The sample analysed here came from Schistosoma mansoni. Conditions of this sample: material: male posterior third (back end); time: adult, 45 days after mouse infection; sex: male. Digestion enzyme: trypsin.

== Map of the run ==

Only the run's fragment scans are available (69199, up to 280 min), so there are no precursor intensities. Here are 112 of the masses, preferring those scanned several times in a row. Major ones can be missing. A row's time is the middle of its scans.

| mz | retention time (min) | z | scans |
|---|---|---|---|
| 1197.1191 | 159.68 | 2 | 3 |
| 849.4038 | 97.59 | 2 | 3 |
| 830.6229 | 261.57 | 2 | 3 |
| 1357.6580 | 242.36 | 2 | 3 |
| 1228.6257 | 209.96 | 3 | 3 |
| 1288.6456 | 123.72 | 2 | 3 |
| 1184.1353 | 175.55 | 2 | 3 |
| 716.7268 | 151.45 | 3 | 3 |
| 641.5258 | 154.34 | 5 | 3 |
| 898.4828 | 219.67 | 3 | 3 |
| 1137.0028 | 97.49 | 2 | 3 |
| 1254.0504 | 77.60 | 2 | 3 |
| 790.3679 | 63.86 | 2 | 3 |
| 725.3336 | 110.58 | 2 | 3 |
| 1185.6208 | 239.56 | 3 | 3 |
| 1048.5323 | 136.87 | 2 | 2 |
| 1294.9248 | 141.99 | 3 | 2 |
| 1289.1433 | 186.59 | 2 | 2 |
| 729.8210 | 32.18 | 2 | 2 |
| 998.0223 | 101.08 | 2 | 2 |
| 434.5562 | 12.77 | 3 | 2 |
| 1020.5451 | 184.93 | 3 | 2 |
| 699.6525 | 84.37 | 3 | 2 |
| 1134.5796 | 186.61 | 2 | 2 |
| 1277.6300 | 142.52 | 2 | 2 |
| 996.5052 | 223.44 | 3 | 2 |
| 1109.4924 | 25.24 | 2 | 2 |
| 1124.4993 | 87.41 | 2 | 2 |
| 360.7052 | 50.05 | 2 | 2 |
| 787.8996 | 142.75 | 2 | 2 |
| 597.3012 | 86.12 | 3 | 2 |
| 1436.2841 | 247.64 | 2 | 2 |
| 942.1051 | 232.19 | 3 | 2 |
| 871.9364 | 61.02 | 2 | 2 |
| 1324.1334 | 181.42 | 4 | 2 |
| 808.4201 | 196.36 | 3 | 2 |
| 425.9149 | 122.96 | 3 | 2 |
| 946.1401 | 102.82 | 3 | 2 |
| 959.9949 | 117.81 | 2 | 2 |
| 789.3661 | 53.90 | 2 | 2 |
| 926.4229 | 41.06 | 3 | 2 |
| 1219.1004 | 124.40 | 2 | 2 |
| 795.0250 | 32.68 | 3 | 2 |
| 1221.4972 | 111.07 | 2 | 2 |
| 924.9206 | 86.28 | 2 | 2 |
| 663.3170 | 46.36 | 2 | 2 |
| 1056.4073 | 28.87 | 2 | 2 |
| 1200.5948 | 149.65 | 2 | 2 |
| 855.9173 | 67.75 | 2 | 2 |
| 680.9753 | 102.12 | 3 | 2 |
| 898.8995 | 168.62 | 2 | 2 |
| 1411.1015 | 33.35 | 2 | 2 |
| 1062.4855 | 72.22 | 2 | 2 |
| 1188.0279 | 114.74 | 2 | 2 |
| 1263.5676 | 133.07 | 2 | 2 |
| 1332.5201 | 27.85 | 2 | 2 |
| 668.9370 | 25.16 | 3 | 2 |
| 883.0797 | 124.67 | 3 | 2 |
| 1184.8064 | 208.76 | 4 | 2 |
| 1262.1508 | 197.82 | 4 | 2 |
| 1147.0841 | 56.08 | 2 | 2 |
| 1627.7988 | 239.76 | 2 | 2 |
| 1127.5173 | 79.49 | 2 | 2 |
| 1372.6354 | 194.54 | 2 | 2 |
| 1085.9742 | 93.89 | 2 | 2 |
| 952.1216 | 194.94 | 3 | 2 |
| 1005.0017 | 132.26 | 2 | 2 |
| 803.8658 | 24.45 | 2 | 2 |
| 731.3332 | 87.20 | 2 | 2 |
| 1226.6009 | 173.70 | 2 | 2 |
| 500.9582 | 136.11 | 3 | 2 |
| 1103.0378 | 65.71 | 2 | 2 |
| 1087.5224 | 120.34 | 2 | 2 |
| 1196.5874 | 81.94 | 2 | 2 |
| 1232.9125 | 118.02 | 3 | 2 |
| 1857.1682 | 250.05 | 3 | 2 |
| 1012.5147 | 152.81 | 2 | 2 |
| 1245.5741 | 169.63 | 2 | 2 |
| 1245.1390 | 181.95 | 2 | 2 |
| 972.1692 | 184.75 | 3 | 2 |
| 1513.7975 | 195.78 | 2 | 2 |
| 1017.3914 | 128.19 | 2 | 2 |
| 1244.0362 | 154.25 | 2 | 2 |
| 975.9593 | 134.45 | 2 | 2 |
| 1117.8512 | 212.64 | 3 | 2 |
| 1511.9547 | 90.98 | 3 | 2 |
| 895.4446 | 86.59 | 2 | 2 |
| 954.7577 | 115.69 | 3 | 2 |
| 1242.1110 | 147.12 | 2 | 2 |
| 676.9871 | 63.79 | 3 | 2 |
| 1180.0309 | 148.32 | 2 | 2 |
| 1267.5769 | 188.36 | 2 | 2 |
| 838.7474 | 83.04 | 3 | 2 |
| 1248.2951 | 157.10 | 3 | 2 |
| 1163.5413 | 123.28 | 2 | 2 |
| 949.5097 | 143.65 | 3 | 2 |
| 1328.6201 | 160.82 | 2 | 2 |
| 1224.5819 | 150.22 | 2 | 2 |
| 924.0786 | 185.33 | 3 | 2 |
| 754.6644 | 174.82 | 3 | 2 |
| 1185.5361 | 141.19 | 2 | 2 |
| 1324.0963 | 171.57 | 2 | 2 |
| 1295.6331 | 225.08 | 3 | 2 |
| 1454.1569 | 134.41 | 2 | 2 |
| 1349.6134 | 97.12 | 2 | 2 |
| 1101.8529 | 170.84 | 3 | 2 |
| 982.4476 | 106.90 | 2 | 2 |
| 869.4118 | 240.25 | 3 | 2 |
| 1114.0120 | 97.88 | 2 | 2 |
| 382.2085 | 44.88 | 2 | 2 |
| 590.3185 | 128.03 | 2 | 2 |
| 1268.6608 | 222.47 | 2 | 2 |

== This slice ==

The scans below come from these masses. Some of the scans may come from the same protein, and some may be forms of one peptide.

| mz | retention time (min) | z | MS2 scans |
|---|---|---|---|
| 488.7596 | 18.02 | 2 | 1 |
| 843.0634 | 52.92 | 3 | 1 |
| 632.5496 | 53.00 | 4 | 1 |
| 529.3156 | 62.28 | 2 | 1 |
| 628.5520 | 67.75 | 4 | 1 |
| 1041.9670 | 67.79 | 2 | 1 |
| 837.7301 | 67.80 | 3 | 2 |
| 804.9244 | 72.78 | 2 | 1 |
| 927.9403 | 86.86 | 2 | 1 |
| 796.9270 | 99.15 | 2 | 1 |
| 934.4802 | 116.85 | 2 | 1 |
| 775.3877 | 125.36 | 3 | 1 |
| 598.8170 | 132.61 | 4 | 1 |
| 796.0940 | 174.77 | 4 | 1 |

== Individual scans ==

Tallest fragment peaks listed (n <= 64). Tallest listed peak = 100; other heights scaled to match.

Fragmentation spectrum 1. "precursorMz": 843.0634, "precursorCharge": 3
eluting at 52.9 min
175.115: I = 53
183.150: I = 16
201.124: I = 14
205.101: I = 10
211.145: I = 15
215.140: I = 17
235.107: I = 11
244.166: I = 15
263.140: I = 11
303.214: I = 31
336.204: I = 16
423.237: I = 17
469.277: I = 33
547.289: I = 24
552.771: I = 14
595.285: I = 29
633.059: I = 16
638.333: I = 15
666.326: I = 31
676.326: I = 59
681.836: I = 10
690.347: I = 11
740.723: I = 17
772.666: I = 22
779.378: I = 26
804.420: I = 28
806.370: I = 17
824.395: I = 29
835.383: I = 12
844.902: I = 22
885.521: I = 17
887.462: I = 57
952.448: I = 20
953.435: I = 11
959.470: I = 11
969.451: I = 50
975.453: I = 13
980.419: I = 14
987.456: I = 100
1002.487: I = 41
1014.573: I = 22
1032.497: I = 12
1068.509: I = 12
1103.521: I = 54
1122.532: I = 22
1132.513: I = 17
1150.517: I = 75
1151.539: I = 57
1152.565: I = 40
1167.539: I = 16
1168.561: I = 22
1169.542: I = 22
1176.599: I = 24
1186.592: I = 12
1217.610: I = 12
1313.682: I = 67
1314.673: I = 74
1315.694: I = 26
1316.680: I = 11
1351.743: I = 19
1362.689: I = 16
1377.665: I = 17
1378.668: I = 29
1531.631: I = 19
Marked peaks: y2 +RK (303.214); y4 +ED (547.289); y5 +E (676.326); y6 +K (804.420); y9 +TDM(ox) (1167.539); y11 +PL (1377.665); b6 (595.285); b7 +A (666.326); b9 +GT (824.395); b10 +Y (987.456); b11 +Y (1150.517); y7-CH4SO (887.462); y8-CH4SO (1002.487); y11-CH4SO (1313.682); b9-H2O (806.370); b10-H2O (969.451); b11-H2O (1132.513); a3 (244.166); a11 (1122.532); y11 M+1 (1378.668)
Top hit: GLTGEHAGTYYPLTDM(ox)KEEDRK
Reliability: probable
Protein: Taurocyamine kinase (Smp_194770, P16641)

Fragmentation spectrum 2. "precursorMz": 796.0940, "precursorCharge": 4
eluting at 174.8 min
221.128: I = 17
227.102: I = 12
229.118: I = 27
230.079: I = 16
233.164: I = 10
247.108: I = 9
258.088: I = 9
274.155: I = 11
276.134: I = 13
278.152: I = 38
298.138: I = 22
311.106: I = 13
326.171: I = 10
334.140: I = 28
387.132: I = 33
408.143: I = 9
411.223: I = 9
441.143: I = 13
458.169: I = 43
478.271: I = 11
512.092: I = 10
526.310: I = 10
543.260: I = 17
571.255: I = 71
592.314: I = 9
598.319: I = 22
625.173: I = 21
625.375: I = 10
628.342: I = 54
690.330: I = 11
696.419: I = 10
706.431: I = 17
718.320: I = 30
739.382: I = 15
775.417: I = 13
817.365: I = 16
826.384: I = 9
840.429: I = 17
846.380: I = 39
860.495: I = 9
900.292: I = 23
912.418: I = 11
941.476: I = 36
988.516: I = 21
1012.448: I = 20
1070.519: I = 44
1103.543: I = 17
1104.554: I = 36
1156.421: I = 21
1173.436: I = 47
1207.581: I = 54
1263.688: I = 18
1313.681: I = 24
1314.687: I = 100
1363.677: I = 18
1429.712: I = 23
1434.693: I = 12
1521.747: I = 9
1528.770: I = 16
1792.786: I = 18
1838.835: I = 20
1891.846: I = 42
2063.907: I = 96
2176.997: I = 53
Marked peaks: none made
Top hit: no confident match
Several fragments fit a peptide of similar m/z: GFEVLYM(ox)VDPIDEYAVTHLR (3+), giving b3 (334.140); y4 (526.310); y5 (625.375); y6 (696.419); y8 (988.516); y9 (1103.543); y11 (1313.681)

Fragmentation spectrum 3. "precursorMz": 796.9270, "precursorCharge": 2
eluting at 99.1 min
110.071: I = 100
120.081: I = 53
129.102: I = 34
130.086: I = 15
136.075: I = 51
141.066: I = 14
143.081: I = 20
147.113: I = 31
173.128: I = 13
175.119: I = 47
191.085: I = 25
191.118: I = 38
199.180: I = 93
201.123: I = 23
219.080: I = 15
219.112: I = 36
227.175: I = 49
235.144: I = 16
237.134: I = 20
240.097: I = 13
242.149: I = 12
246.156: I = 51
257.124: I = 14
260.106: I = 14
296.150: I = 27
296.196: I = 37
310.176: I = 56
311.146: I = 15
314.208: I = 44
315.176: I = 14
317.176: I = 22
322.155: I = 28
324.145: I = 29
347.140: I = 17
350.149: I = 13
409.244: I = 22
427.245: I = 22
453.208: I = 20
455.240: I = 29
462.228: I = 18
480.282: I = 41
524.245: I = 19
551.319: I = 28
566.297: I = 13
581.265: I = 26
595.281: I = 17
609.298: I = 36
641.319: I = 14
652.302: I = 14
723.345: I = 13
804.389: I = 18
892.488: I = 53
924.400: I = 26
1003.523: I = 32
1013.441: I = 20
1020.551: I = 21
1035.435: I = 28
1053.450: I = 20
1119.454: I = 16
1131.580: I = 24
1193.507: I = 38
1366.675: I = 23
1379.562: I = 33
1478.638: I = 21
Marked peaks: y1 +K (147.113); y2 +Y (310.176); y3 +V (409.244); y4 +A (480.282); y5 +A (551.319); y9 (892.488); y10 +Q (1020.551); y13 +SMQ (1366.675); b2 +II (227.175); b3 +S (314.208); y1-H2O (129.102); y1-NH3 (130.086); y10-NH3 (1003.523); y11-NH3 (1131.580); y11-NH3^2 (566.297); b3-H2O (296.196); a2 (199.180); internal AAV (242.149); internal SMQ (347.140); imm(Y) (136.075)
Top hit: IISMQQGGNLAAVYK
Reliability: confident
Protein: Taurocyamine kinase (Smp_194770, P16641)

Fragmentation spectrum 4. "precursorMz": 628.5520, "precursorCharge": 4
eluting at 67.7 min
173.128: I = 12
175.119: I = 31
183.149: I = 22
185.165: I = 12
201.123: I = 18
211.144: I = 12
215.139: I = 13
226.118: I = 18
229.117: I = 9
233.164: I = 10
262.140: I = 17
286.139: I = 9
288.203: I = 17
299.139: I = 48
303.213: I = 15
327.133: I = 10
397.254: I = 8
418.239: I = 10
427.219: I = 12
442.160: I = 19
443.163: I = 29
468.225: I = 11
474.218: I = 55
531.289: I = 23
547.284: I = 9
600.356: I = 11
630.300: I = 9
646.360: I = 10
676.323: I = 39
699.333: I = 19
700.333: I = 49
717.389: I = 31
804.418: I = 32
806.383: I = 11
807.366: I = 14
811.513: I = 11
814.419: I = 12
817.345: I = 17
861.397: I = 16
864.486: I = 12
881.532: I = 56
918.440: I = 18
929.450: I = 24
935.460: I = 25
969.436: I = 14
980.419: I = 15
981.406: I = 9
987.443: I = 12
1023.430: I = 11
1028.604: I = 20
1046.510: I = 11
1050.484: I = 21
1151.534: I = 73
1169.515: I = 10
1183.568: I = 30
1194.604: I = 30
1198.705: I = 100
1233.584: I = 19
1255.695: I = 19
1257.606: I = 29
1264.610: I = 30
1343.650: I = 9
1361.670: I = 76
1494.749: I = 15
Compared with scan 1, this peptide measures about 15.99 Da lighter. Shared peaks include scan 1's b10, y2, y4, y5 and y6. Moved by the same mass: scan 1's y9 to 1151.534, y11 to 1361.670.
Marked peaks: y2 +RK (303.213); y3 +D (418.239); y4 +E (547.284); y5 +E (676.323); y6 +K (804.418); y7 +M (935.460); y8 +D (1050.484); y9 +T (1151.534); y10 +L (1264.610); y11 +P (1361.670); b10 (987.443); b17^2 (918.440); y11-H2O (1343.650); b9-H2O (806.383); b10-H2O (969.436); internal PLTD (427.219)
Top hit: GLTGEHAGTYYPLTDMKEEDRK
Reliability: confident
Protein: Taurocyamine kinase (Smp_194770, P16641)

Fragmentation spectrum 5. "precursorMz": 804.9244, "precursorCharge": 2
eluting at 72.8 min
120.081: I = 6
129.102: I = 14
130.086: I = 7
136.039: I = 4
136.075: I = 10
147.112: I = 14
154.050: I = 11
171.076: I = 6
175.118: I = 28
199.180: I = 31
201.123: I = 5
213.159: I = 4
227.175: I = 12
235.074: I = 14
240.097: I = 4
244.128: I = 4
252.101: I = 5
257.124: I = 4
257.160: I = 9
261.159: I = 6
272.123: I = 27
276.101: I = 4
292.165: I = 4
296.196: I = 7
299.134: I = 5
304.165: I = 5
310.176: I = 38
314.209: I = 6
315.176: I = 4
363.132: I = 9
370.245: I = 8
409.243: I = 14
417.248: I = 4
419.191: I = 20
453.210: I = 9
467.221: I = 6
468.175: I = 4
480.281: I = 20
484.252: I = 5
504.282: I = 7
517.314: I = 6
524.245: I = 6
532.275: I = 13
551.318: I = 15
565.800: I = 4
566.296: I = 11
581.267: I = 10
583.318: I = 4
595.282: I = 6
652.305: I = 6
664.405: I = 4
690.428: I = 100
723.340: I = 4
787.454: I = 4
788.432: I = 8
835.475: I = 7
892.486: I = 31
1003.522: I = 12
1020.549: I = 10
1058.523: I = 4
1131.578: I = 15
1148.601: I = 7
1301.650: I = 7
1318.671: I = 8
Against scan 3, the neutral mass is about 15.99 Da heavier. Recurring here: that scan's b3, y1, y2, y3, y4, y5, y9 and y10.
Marked peaks: y1 +K (147.112); y2 +Y (310.176); y3 +V (409.243); y4 +A (480.281); y5 +A (551.318); y6 +L (664.405); y8 +GN (835.475); y9 +G (892.486); y10 +Q (1020.549); y11 +Q (1148.601); b2 +II (227.175); b3 +S (314.209); b10 (1058.523); y1-H2O (129.102); y1-NH3 (130.086); y2-H2O (292.165); y10-NH3 (1003.522); y11-NH3 (1131.578); y11-NH3^2 (566.296); y13-CH4SO (1318.671); b3-H2O (296.196); a2 (199.180); internal SM(ox)Q (363.132); imm(Y) (136.075)
Top hit: IISM(ox)QQGGNLAAVYK
Reliability: confident
Protein: Taurocyamine kinase (Smp_194770, P16641)

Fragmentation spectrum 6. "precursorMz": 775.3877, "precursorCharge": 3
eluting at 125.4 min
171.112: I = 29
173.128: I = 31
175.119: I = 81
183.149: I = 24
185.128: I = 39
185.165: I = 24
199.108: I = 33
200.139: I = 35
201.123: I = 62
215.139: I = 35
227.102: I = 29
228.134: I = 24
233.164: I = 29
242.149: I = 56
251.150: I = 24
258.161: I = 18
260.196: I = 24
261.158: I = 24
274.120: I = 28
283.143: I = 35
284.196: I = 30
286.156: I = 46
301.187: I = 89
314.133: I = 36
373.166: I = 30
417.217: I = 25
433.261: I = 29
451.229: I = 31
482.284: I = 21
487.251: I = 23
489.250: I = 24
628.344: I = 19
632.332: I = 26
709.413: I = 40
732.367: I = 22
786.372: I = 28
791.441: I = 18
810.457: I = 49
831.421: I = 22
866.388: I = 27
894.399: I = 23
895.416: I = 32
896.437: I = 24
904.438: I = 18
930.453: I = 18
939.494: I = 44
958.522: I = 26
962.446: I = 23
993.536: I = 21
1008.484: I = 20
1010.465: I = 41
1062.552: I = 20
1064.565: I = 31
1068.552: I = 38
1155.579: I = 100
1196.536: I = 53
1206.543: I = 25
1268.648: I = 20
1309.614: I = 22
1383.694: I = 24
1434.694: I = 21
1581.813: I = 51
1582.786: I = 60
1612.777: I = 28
Marked peaks: y1 +R (175.119); y4 +AHV (482.284); y7 +GGI (709.413); y8 +T (810.457); y9 +E (939.494); y10 +E (1068.552); y11 +S (1155.579); y12 +L (1268.648); y13 +D (1383.694); y15 +PT (1581.813); b2 +VW (286.156); a2 (258.161); internal GGI (228.134); internal AGI (242.149); internal PTD (314.133)
Top hit: VWSAGIEPTDLSEETGGIAHVR
Reliability: confident
Protein: WD_REPEATS_REGION domain-containing protein (A0A5K4EZT6)

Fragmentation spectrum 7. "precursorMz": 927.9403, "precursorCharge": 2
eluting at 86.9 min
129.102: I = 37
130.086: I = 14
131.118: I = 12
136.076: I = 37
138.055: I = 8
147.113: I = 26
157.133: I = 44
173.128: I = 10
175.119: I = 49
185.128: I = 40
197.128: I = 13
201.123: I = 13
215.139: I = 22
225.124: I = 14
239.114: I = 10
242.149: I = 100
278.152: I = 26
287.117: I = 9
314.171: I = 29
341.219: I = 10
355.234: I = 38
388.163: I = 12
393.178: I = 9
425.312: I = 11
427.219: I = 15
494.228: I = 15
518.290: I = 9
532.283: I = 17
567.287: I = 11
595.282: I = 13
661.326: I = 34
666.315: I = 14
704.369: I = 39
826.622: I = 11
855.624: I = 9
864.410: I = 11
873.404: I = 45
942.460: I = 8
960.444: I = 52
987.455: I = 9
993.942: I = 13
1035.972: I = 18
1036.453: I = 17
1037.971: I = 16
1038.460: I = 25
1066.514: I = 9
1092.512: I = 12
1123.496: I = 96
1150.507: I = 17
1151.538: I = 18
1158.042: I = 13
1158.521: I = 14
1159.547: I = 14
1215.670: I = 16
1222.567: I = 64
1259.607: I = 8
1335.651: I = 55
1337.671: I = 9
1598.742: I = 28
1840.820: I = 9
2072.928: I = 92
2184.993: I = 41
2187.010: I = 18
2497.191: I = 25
Marked peaks: y1 +K (147.113); y2 +M (278.152); y3 +D (393.178); y4 +T (494.228); y6 +PL (704.369); y11 (1259.607); b6 (595.282); b7 +A (666.315); b10 +GTY (987.455); b11 +Y (1150.507); y1-H2O (129.102); y1-NH3 (130.086); a6 (567.287); imm(Y) (136.076)
Top hit: GLTGEHAGTYYPLTDMK isolated at M+1
Reliability: probable
Protein: Taurocyamine kinase (Smp_194770, P16641)

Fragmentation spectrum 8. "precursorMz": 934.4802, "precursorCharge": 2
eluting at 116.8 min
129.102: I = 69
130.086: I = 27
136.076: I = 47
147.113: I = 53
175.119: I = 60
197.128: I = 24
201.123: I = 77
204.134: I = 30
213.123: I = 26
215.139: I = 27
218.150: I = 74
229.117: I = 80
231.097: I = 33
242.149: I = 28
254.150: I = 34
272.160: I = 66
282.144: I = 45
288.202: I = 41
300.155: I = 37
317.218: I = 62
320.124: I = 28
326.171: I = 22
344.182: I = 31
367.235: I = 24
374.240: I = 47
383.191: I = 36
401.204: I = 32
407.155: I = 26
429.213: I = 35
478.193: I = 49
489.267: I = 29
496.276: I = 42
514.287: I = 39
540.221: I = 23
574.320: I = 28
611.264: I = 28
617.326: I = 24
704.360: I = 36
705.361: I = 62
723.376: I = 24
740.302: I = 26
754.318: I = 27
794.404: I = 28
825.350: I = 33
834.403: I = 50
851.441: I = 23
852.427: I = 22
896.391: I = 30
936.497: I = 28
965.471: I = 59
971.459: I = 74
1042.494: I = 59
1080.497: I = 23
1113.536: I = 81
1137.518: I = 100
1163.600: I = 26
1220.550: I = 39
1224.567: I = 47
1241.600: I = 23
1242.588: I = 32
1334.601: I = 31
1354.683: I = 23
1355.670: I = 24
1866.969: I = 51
Marked peaks: y1 +K (147.113); y2 +A (218.150); y3 +V (317.218); y4 +G (374.240); y6 +AE (574.320); y7 +M (705.361); y8 +E (834.403); y9 +H (971.459); y10 +A (1042.494); y11 +A (1113.536); y12 +Q (1241.600); y13 +L (1354.683); b5 (514.287); b11 (1163.600); y1-H2O (129.102); y1-NH3 (130.086); y2-NH3 (201.123); y12-NH3 (1224.567); b4-H2O (367.235); b5-H2O (496.276); b17-H2O^2 (852.427); internal GLT-H2O (254.150); internal GLT (272.160); internal LTE-H2O (326.171); internal LTE (344.182); internal GLTE (401.204)
Top hit: LGLTELQAAHEMAEGVAK
Reliability: probable
Protein: Taurocyamine kinase (Smp_194770, P16641)
Apparently also in the isolation window: DLLQNM(ox)GDNFSAEEIR (2+), giving y1 (175.119); b2 (229.117); y2 (288.202); y5 (617.326); y6 (704.360); y8 (965.471); y9 (1080.497); y10 (1137.518)

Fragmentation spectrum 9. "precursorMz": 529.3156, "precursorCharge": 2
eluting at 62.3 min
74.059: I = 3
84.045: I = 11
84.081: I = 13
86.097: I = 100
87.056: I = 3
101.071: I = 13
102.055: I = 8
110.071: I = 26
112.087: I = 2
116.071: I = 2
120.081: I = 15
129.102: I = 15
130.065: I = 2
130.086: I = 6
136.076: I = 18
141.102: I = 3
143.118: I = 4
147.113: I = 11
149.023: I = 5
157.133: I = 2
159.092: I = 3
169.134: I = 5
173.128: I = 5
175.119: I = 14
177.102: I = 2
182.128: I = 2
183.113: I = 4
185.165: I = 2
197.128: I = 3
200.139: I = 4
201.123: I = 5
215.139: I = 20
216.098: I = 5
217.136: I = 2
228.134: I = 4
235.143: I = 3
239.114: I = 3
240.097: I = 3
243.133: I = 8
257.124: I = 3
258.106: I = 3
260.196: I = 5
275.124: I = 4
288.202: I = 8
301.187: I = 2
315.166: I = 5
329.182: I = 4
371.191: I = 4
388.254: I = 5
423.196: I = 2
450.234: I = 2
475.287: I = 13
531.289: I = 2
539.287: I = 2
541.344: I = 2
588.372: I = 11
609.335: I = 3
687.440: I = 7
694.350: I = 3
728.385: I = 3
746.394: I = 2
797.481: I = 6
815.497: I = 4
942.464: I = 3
Marked peaks: y1 +K (147.113); y2 +L (260.196); y4 +GA (388.254); y5 +S (475.287); y6 +I (588.372); y7 +V (687.440); y8 +Q (815.497); b2 +LE (243.133); b3 +Q (371.191); y1-H2O (129.102); y1-NH3 (130.086); y8-H2O (797.481); a2 (215.139); internal IS-CO (173.128); internal IS-H2O (183.113); internal QV-CO (200.139); internal IS (201.123); internal SGA (216.098); internal QV (228.134); internal EQ-H2O (240.097); internal EQ (258.106); internal ISGA (329.182); imm(E-H2O) (84.045); imm(K-NH3) (84.081); imm(L/I) (86.097); imm(Q) (101.071); imm(E) (102.055)
Top hit: LEQVISGALK
Reliability: confident
Protein: Taurocyamine kinase (Smp_194770, P16641)

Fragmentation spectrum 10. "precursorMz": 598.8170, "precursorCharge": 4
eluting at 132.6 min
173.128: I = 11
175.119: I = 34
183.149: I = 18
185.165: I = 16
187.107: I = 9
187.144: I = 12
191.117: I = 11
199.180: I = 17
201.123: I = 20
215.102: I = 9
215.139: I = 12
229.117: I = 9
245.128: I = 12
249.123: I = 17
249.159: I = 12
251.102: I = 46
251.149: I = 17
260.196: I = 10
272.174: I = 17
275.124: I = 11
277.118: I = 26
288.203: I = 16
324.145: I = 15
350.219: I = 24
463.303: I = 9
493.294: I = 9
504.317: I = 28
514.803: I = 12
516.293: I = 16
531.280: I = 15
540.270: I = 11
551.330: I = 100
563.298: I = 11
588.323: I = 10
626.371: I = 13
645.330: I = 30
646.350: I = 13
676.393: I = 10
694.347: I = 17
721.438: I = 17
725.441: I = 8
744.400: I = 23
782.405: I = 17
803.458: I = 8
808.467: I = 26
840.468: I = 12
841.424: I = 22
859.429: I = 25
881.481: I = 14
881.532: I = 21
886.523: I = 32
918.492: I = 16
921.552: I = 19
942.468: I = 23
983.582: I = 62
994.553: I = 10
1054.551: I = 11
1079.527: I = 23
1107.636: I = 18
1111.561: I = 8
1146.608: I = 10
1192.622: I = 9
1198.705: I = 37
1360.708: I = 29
Marked peaks: y1 +R (175.119); y2 +I (288.203); y5 +GGW (588.323); y7 +GH (782.405); y8 +V (881.481); y9 +I (994.553); y10 +L (1107.636)
Top hit: AAESPISTYAGHVLIVGHGGWIR isolated at M+1
Reliability: probable
Protein: Fructose-2,6-bisphosphatase TIGAR (G4VRA6)

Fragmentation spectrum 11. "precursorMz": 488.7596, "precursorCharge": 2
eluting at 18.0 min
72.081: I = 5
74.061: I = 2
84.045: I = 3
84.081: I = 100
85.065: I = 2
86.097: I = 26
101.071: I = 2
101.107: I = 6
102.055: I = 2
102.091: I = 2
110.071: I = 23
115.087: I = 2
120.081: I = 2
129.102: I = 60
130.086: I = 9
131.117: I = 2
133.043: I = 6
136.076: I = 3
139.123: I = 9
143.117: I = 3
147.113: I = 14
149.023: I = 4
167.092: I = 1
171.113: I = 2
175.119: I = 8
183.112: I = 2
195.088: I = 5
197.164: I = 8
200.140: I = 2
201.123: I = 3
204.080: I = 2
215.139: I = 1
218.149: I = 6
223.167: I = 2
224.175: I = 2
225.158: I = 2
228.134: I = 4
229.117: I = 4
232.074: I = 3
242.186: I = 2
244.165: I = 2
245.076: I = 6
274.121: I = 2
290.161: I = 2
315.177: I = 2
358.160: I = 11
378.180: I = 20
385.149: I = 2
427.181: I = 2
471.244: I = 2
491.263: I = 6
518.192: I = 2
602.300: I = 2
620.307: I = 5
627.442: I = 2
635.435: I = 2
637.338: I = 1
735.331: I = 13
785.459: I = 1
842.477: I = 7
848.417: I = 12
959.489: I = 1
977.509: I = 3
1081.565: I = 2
Marked peaks: y1 +K (147.113); y2 +A (218.149); y3 +C(cam) (378.180); y4 +I (491.263); y5 +E (620.307); y6 +D (735.331); y7 +L (848.417); b2 +KL (242.186); y1-H2O (129.102); y1-NH3 (130.086); y2-H2O (200.140); y2-NH3 (201.123); y5-H2O (602.300); b2-H2O (224.175); b2-NH3 (225.158); a1 (101.107); internal LDE (358.160); internal LDEI (471.244); internal DEIC(cam) (518.192); imm(E-H2O) (84.045); imm(K-NH3) (84.081); imm(L/I) (86.097); imm(E) (102.055); imm(C(cam)) (133.043)
Top hit: KLDEIC(cam)AK
Reliability: confident
Protein: Taurocyamine kinase (Smp_194770, P16641)

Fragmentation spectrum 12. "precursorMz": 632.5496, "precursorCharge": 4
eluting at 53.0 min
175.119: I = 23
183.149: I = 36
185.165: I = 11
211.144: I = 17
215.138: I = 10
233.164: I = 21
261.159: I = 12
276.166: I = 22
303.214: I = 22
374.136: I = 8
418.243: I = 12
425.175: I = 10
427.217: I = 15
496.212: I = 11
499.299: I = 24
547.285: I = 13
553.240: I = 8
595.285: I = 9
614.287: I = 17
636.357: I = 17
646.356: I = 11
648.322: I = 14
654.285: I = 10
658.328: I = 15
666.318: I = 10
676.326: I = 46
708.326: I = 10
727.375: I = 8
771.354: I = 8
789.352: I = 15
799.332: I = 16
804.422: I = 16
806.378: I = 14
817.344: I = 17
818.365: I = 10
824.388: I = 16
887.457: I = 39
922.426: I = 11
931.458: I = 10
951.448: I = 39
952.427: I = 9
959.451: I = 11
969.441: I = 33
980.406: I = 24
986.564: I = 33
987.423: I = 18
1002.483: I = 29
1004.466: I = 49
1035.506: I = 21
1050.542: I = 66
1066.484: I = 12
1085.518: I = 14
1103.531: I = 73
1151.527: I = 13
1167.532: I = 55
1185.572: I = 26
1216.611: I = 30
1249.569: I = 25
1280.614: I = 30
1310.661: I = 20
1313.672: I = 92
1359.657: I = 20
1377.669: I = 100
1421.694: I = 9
The same neutral mass as scan 1, at another charge and at about the same time. Shared peaks include scan 1's b7, b9, y2, y4, y5, y6, y9 and y11.
Marked peaks: y2 +RK (303.214); y3 +D (418.243); y4 +E (547.285); y5 +E (676.326); y6 +K (804.422); y7 +M(ox) (951.448); y8 +D (1066.484); y9 +T (1167.532); y10 +L (1280.614); y11 +P (1377.669); b6 (595.285); b7 +A (666.318); b9 +GT (824.388); y7-CH4SO (887.457); y8-CH4SO (1002.483); y9-CH4SO (1103.531); y10-CH4SO (1216.611); y11-CH4SO (1313.672); y11-H2O (1359.657); y15-H2O^2 (922.426); b9-H2O (806.378); b10-H2O (969.441); internal TGEH (425.175); internal PLTD (427.217)
Top hit: GLTGEHAGTYYPLTDM(ox)KEEDRK
Reliability: confident
Protein: Taurocyamine kinase (Smp_194770, P16641)

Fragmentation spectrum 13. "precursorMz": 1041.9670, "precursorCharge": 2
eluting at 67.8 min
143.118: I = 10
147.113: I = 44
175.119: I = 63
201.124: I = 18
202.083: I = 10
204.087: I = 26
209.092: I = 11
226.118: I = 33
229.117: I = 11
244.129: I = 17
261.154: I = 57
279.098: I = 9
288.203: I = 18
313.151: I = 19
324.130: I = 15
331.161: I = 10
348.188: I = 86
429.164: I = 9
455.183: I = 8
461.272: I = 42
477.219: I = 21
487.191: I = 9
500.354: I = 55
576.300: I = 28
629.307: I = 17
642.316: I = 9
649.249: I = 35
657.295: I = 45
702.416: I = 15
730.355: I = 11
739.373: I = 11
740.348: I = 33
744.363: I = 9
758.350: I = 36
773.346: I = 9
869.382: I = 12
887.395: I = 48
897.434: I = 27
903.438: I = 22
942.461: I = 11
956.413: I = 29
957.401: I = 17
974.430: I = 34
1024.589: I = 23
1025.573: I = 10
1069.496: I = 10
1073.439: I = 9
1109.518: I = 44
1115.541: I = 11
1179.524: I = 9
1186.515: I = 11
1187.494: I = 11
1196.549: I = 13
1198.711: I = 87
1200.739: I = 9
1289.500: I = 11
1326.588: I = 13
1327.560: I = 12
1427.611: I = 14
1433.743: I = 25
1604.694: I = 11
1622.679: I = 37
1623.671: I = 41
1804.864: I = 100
Marked peaks: y1 +K (147.113); y2 +N (261.154); y3 +S (348.188); y4 +I (461.272); y5 +D (576.300); y6 +Y (739.373); y8 +GT (897.434); y10 +PD (1109.518); y11 +S (1196.549); b6 (657.295); b7 +T (758.350); b8 +E (887.395); b9 +S (974.430); b11 +PD (1186.515); b15 (1622.679); y2-NH3 (244.129); y3-NH3 (331.161); y11-NH3 (1179.524); y14-H2O^2 (773.346); b7-H2O (740.348); b8-H2O (869.382); b9-H2O (956.413); a2 (143.118); a6 (629.307); a7 (730.355); internal IS (201.124); internal SN (202.083); internal DI (229.117); internal YD (279.098); internal GEH (324.130); internal ESPD (429.164); internal PDGTYD (649.249); b15 M+1 (1623.671)
Top hit: GLYGEHTESPDGTYDISNK
Reliability: confident
Protein: Taurocyamine kinase (Smp_194770, P16641)

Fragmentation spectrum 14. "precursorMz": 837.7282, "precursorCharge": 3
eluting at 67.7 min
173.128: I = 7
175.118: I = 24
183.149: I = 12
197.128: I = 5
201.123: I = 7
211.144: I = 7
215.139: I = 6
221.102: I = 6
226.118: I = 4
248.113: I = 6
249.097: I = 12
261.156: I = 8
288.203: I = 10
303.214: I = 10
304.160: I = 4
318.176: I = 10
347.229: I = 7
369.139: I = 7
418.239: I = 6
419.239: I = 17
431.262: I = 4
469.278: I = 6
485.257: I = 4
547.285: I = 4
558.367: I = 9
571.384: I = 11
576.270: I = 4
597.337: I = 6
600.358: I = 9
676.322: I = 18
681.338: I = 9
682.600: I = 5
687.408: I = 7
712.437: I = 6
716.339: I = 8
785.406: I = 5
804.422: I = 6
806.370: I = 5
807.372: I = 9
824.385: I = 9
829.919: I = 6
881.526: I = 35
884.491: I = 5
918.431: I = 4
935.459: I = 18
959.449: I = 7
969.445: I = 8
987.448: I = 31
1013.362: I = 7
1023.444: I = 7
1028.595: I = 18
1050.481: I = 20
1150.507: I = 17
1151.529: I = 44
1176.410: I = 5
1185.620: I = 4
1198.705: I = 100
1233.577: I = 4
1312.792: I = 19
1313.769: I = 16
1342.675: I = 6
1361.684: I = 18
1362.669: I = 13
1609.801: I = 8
Same neutral mass as scan 4, at another charge and at about the same time. The peaks in common include scan 4's y2, y3, y4, y5, y6, y7, y8 and y9.
Marked peaks: y2 +RK (303.214); y3 +D (418.239); y4 +E (547.285); y5 +E (676.322); y6 +K (804.422); y7 +M (935.459); y8 +D (1050.481); y9 +T (1151.529); y9^2 (576.270); y11^2 +PL (681.338); b9 (824.385); b10 +Y (987.448); b11 +Y (1150.507); b17^2 (918.431); b9-H2O (806.370); b10-H2O (969.445); a10 (959.449)
Top hit: GLTGEHAGTYYPLTDMKEEDRK
Reliability: confident
Protein: Taurocyamine kinase (Smp_194770, P16641)

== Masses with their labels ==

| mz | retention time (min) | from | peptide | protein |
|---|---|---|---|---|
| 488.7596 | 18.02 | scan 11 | KLDEIC(cam)AK | Smp_194770 |
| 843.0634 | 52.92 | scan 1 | GLTGEHAGTYYPLTDM(ox)KEEDRK | Smp_194770 |
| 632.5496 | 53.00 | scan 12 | GLTGEHAGTYYPLTDM(ox)KEEDRK | Smp_194770 |
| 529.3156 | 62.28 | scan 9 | LEQVISGALK | Smp_194770 |
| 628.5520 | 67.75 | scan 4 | GLTGEHAGTYYPLTDMKEEDRK | Smp_194770 |
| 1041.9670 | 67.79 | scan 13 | GLYGEHTESPDGTYDISNK | Smp_194770 |
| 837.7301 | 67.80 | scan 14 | GLTGEHAGTYYPLTDMKEEDRK | Smp_194770 |
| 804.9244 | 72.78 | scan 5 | IISM(ox)QQGGNLAAVYK | Smp_194770 |
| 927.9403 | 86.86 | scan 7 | GLTGEHAGTYYPLTDMK isolated at M+1 | Smp_194770 |
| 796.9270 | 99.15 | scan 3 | IISMQQGGNLAAVYK | Smp_194770 |
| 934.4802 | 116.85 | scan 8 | LGLTELQAAHEMAEGVAK | Smp_194770 |
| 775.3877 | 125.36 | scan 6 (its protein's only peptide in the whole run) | VWSAGIEPTDLSEETGGIAHVR | WD_REPEATS_REGION domain-containing protein (A0A5K4EZT6) (rests on one peptide) |
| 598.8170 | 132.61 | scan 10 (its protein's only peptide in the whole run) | AAESPISTYAGHVLIVGHGGWIR isolated at M+1 | Fructose-2,6-bisphosphatase TIGAR (G4VRA6) (rests on one peptide) |
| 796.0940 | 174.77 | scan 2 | unknown | - |

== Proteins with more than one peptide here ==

- Scans 1, 3, 4, 5, 7, 8, 9, 11, 12, 13 and 14: 7 peptides of Taurocyamine kinase (Smp_194770, P16641). These scans cover residues 538-569, 620-634, 686-693, 700-718 and 721-738 of its 746 residues.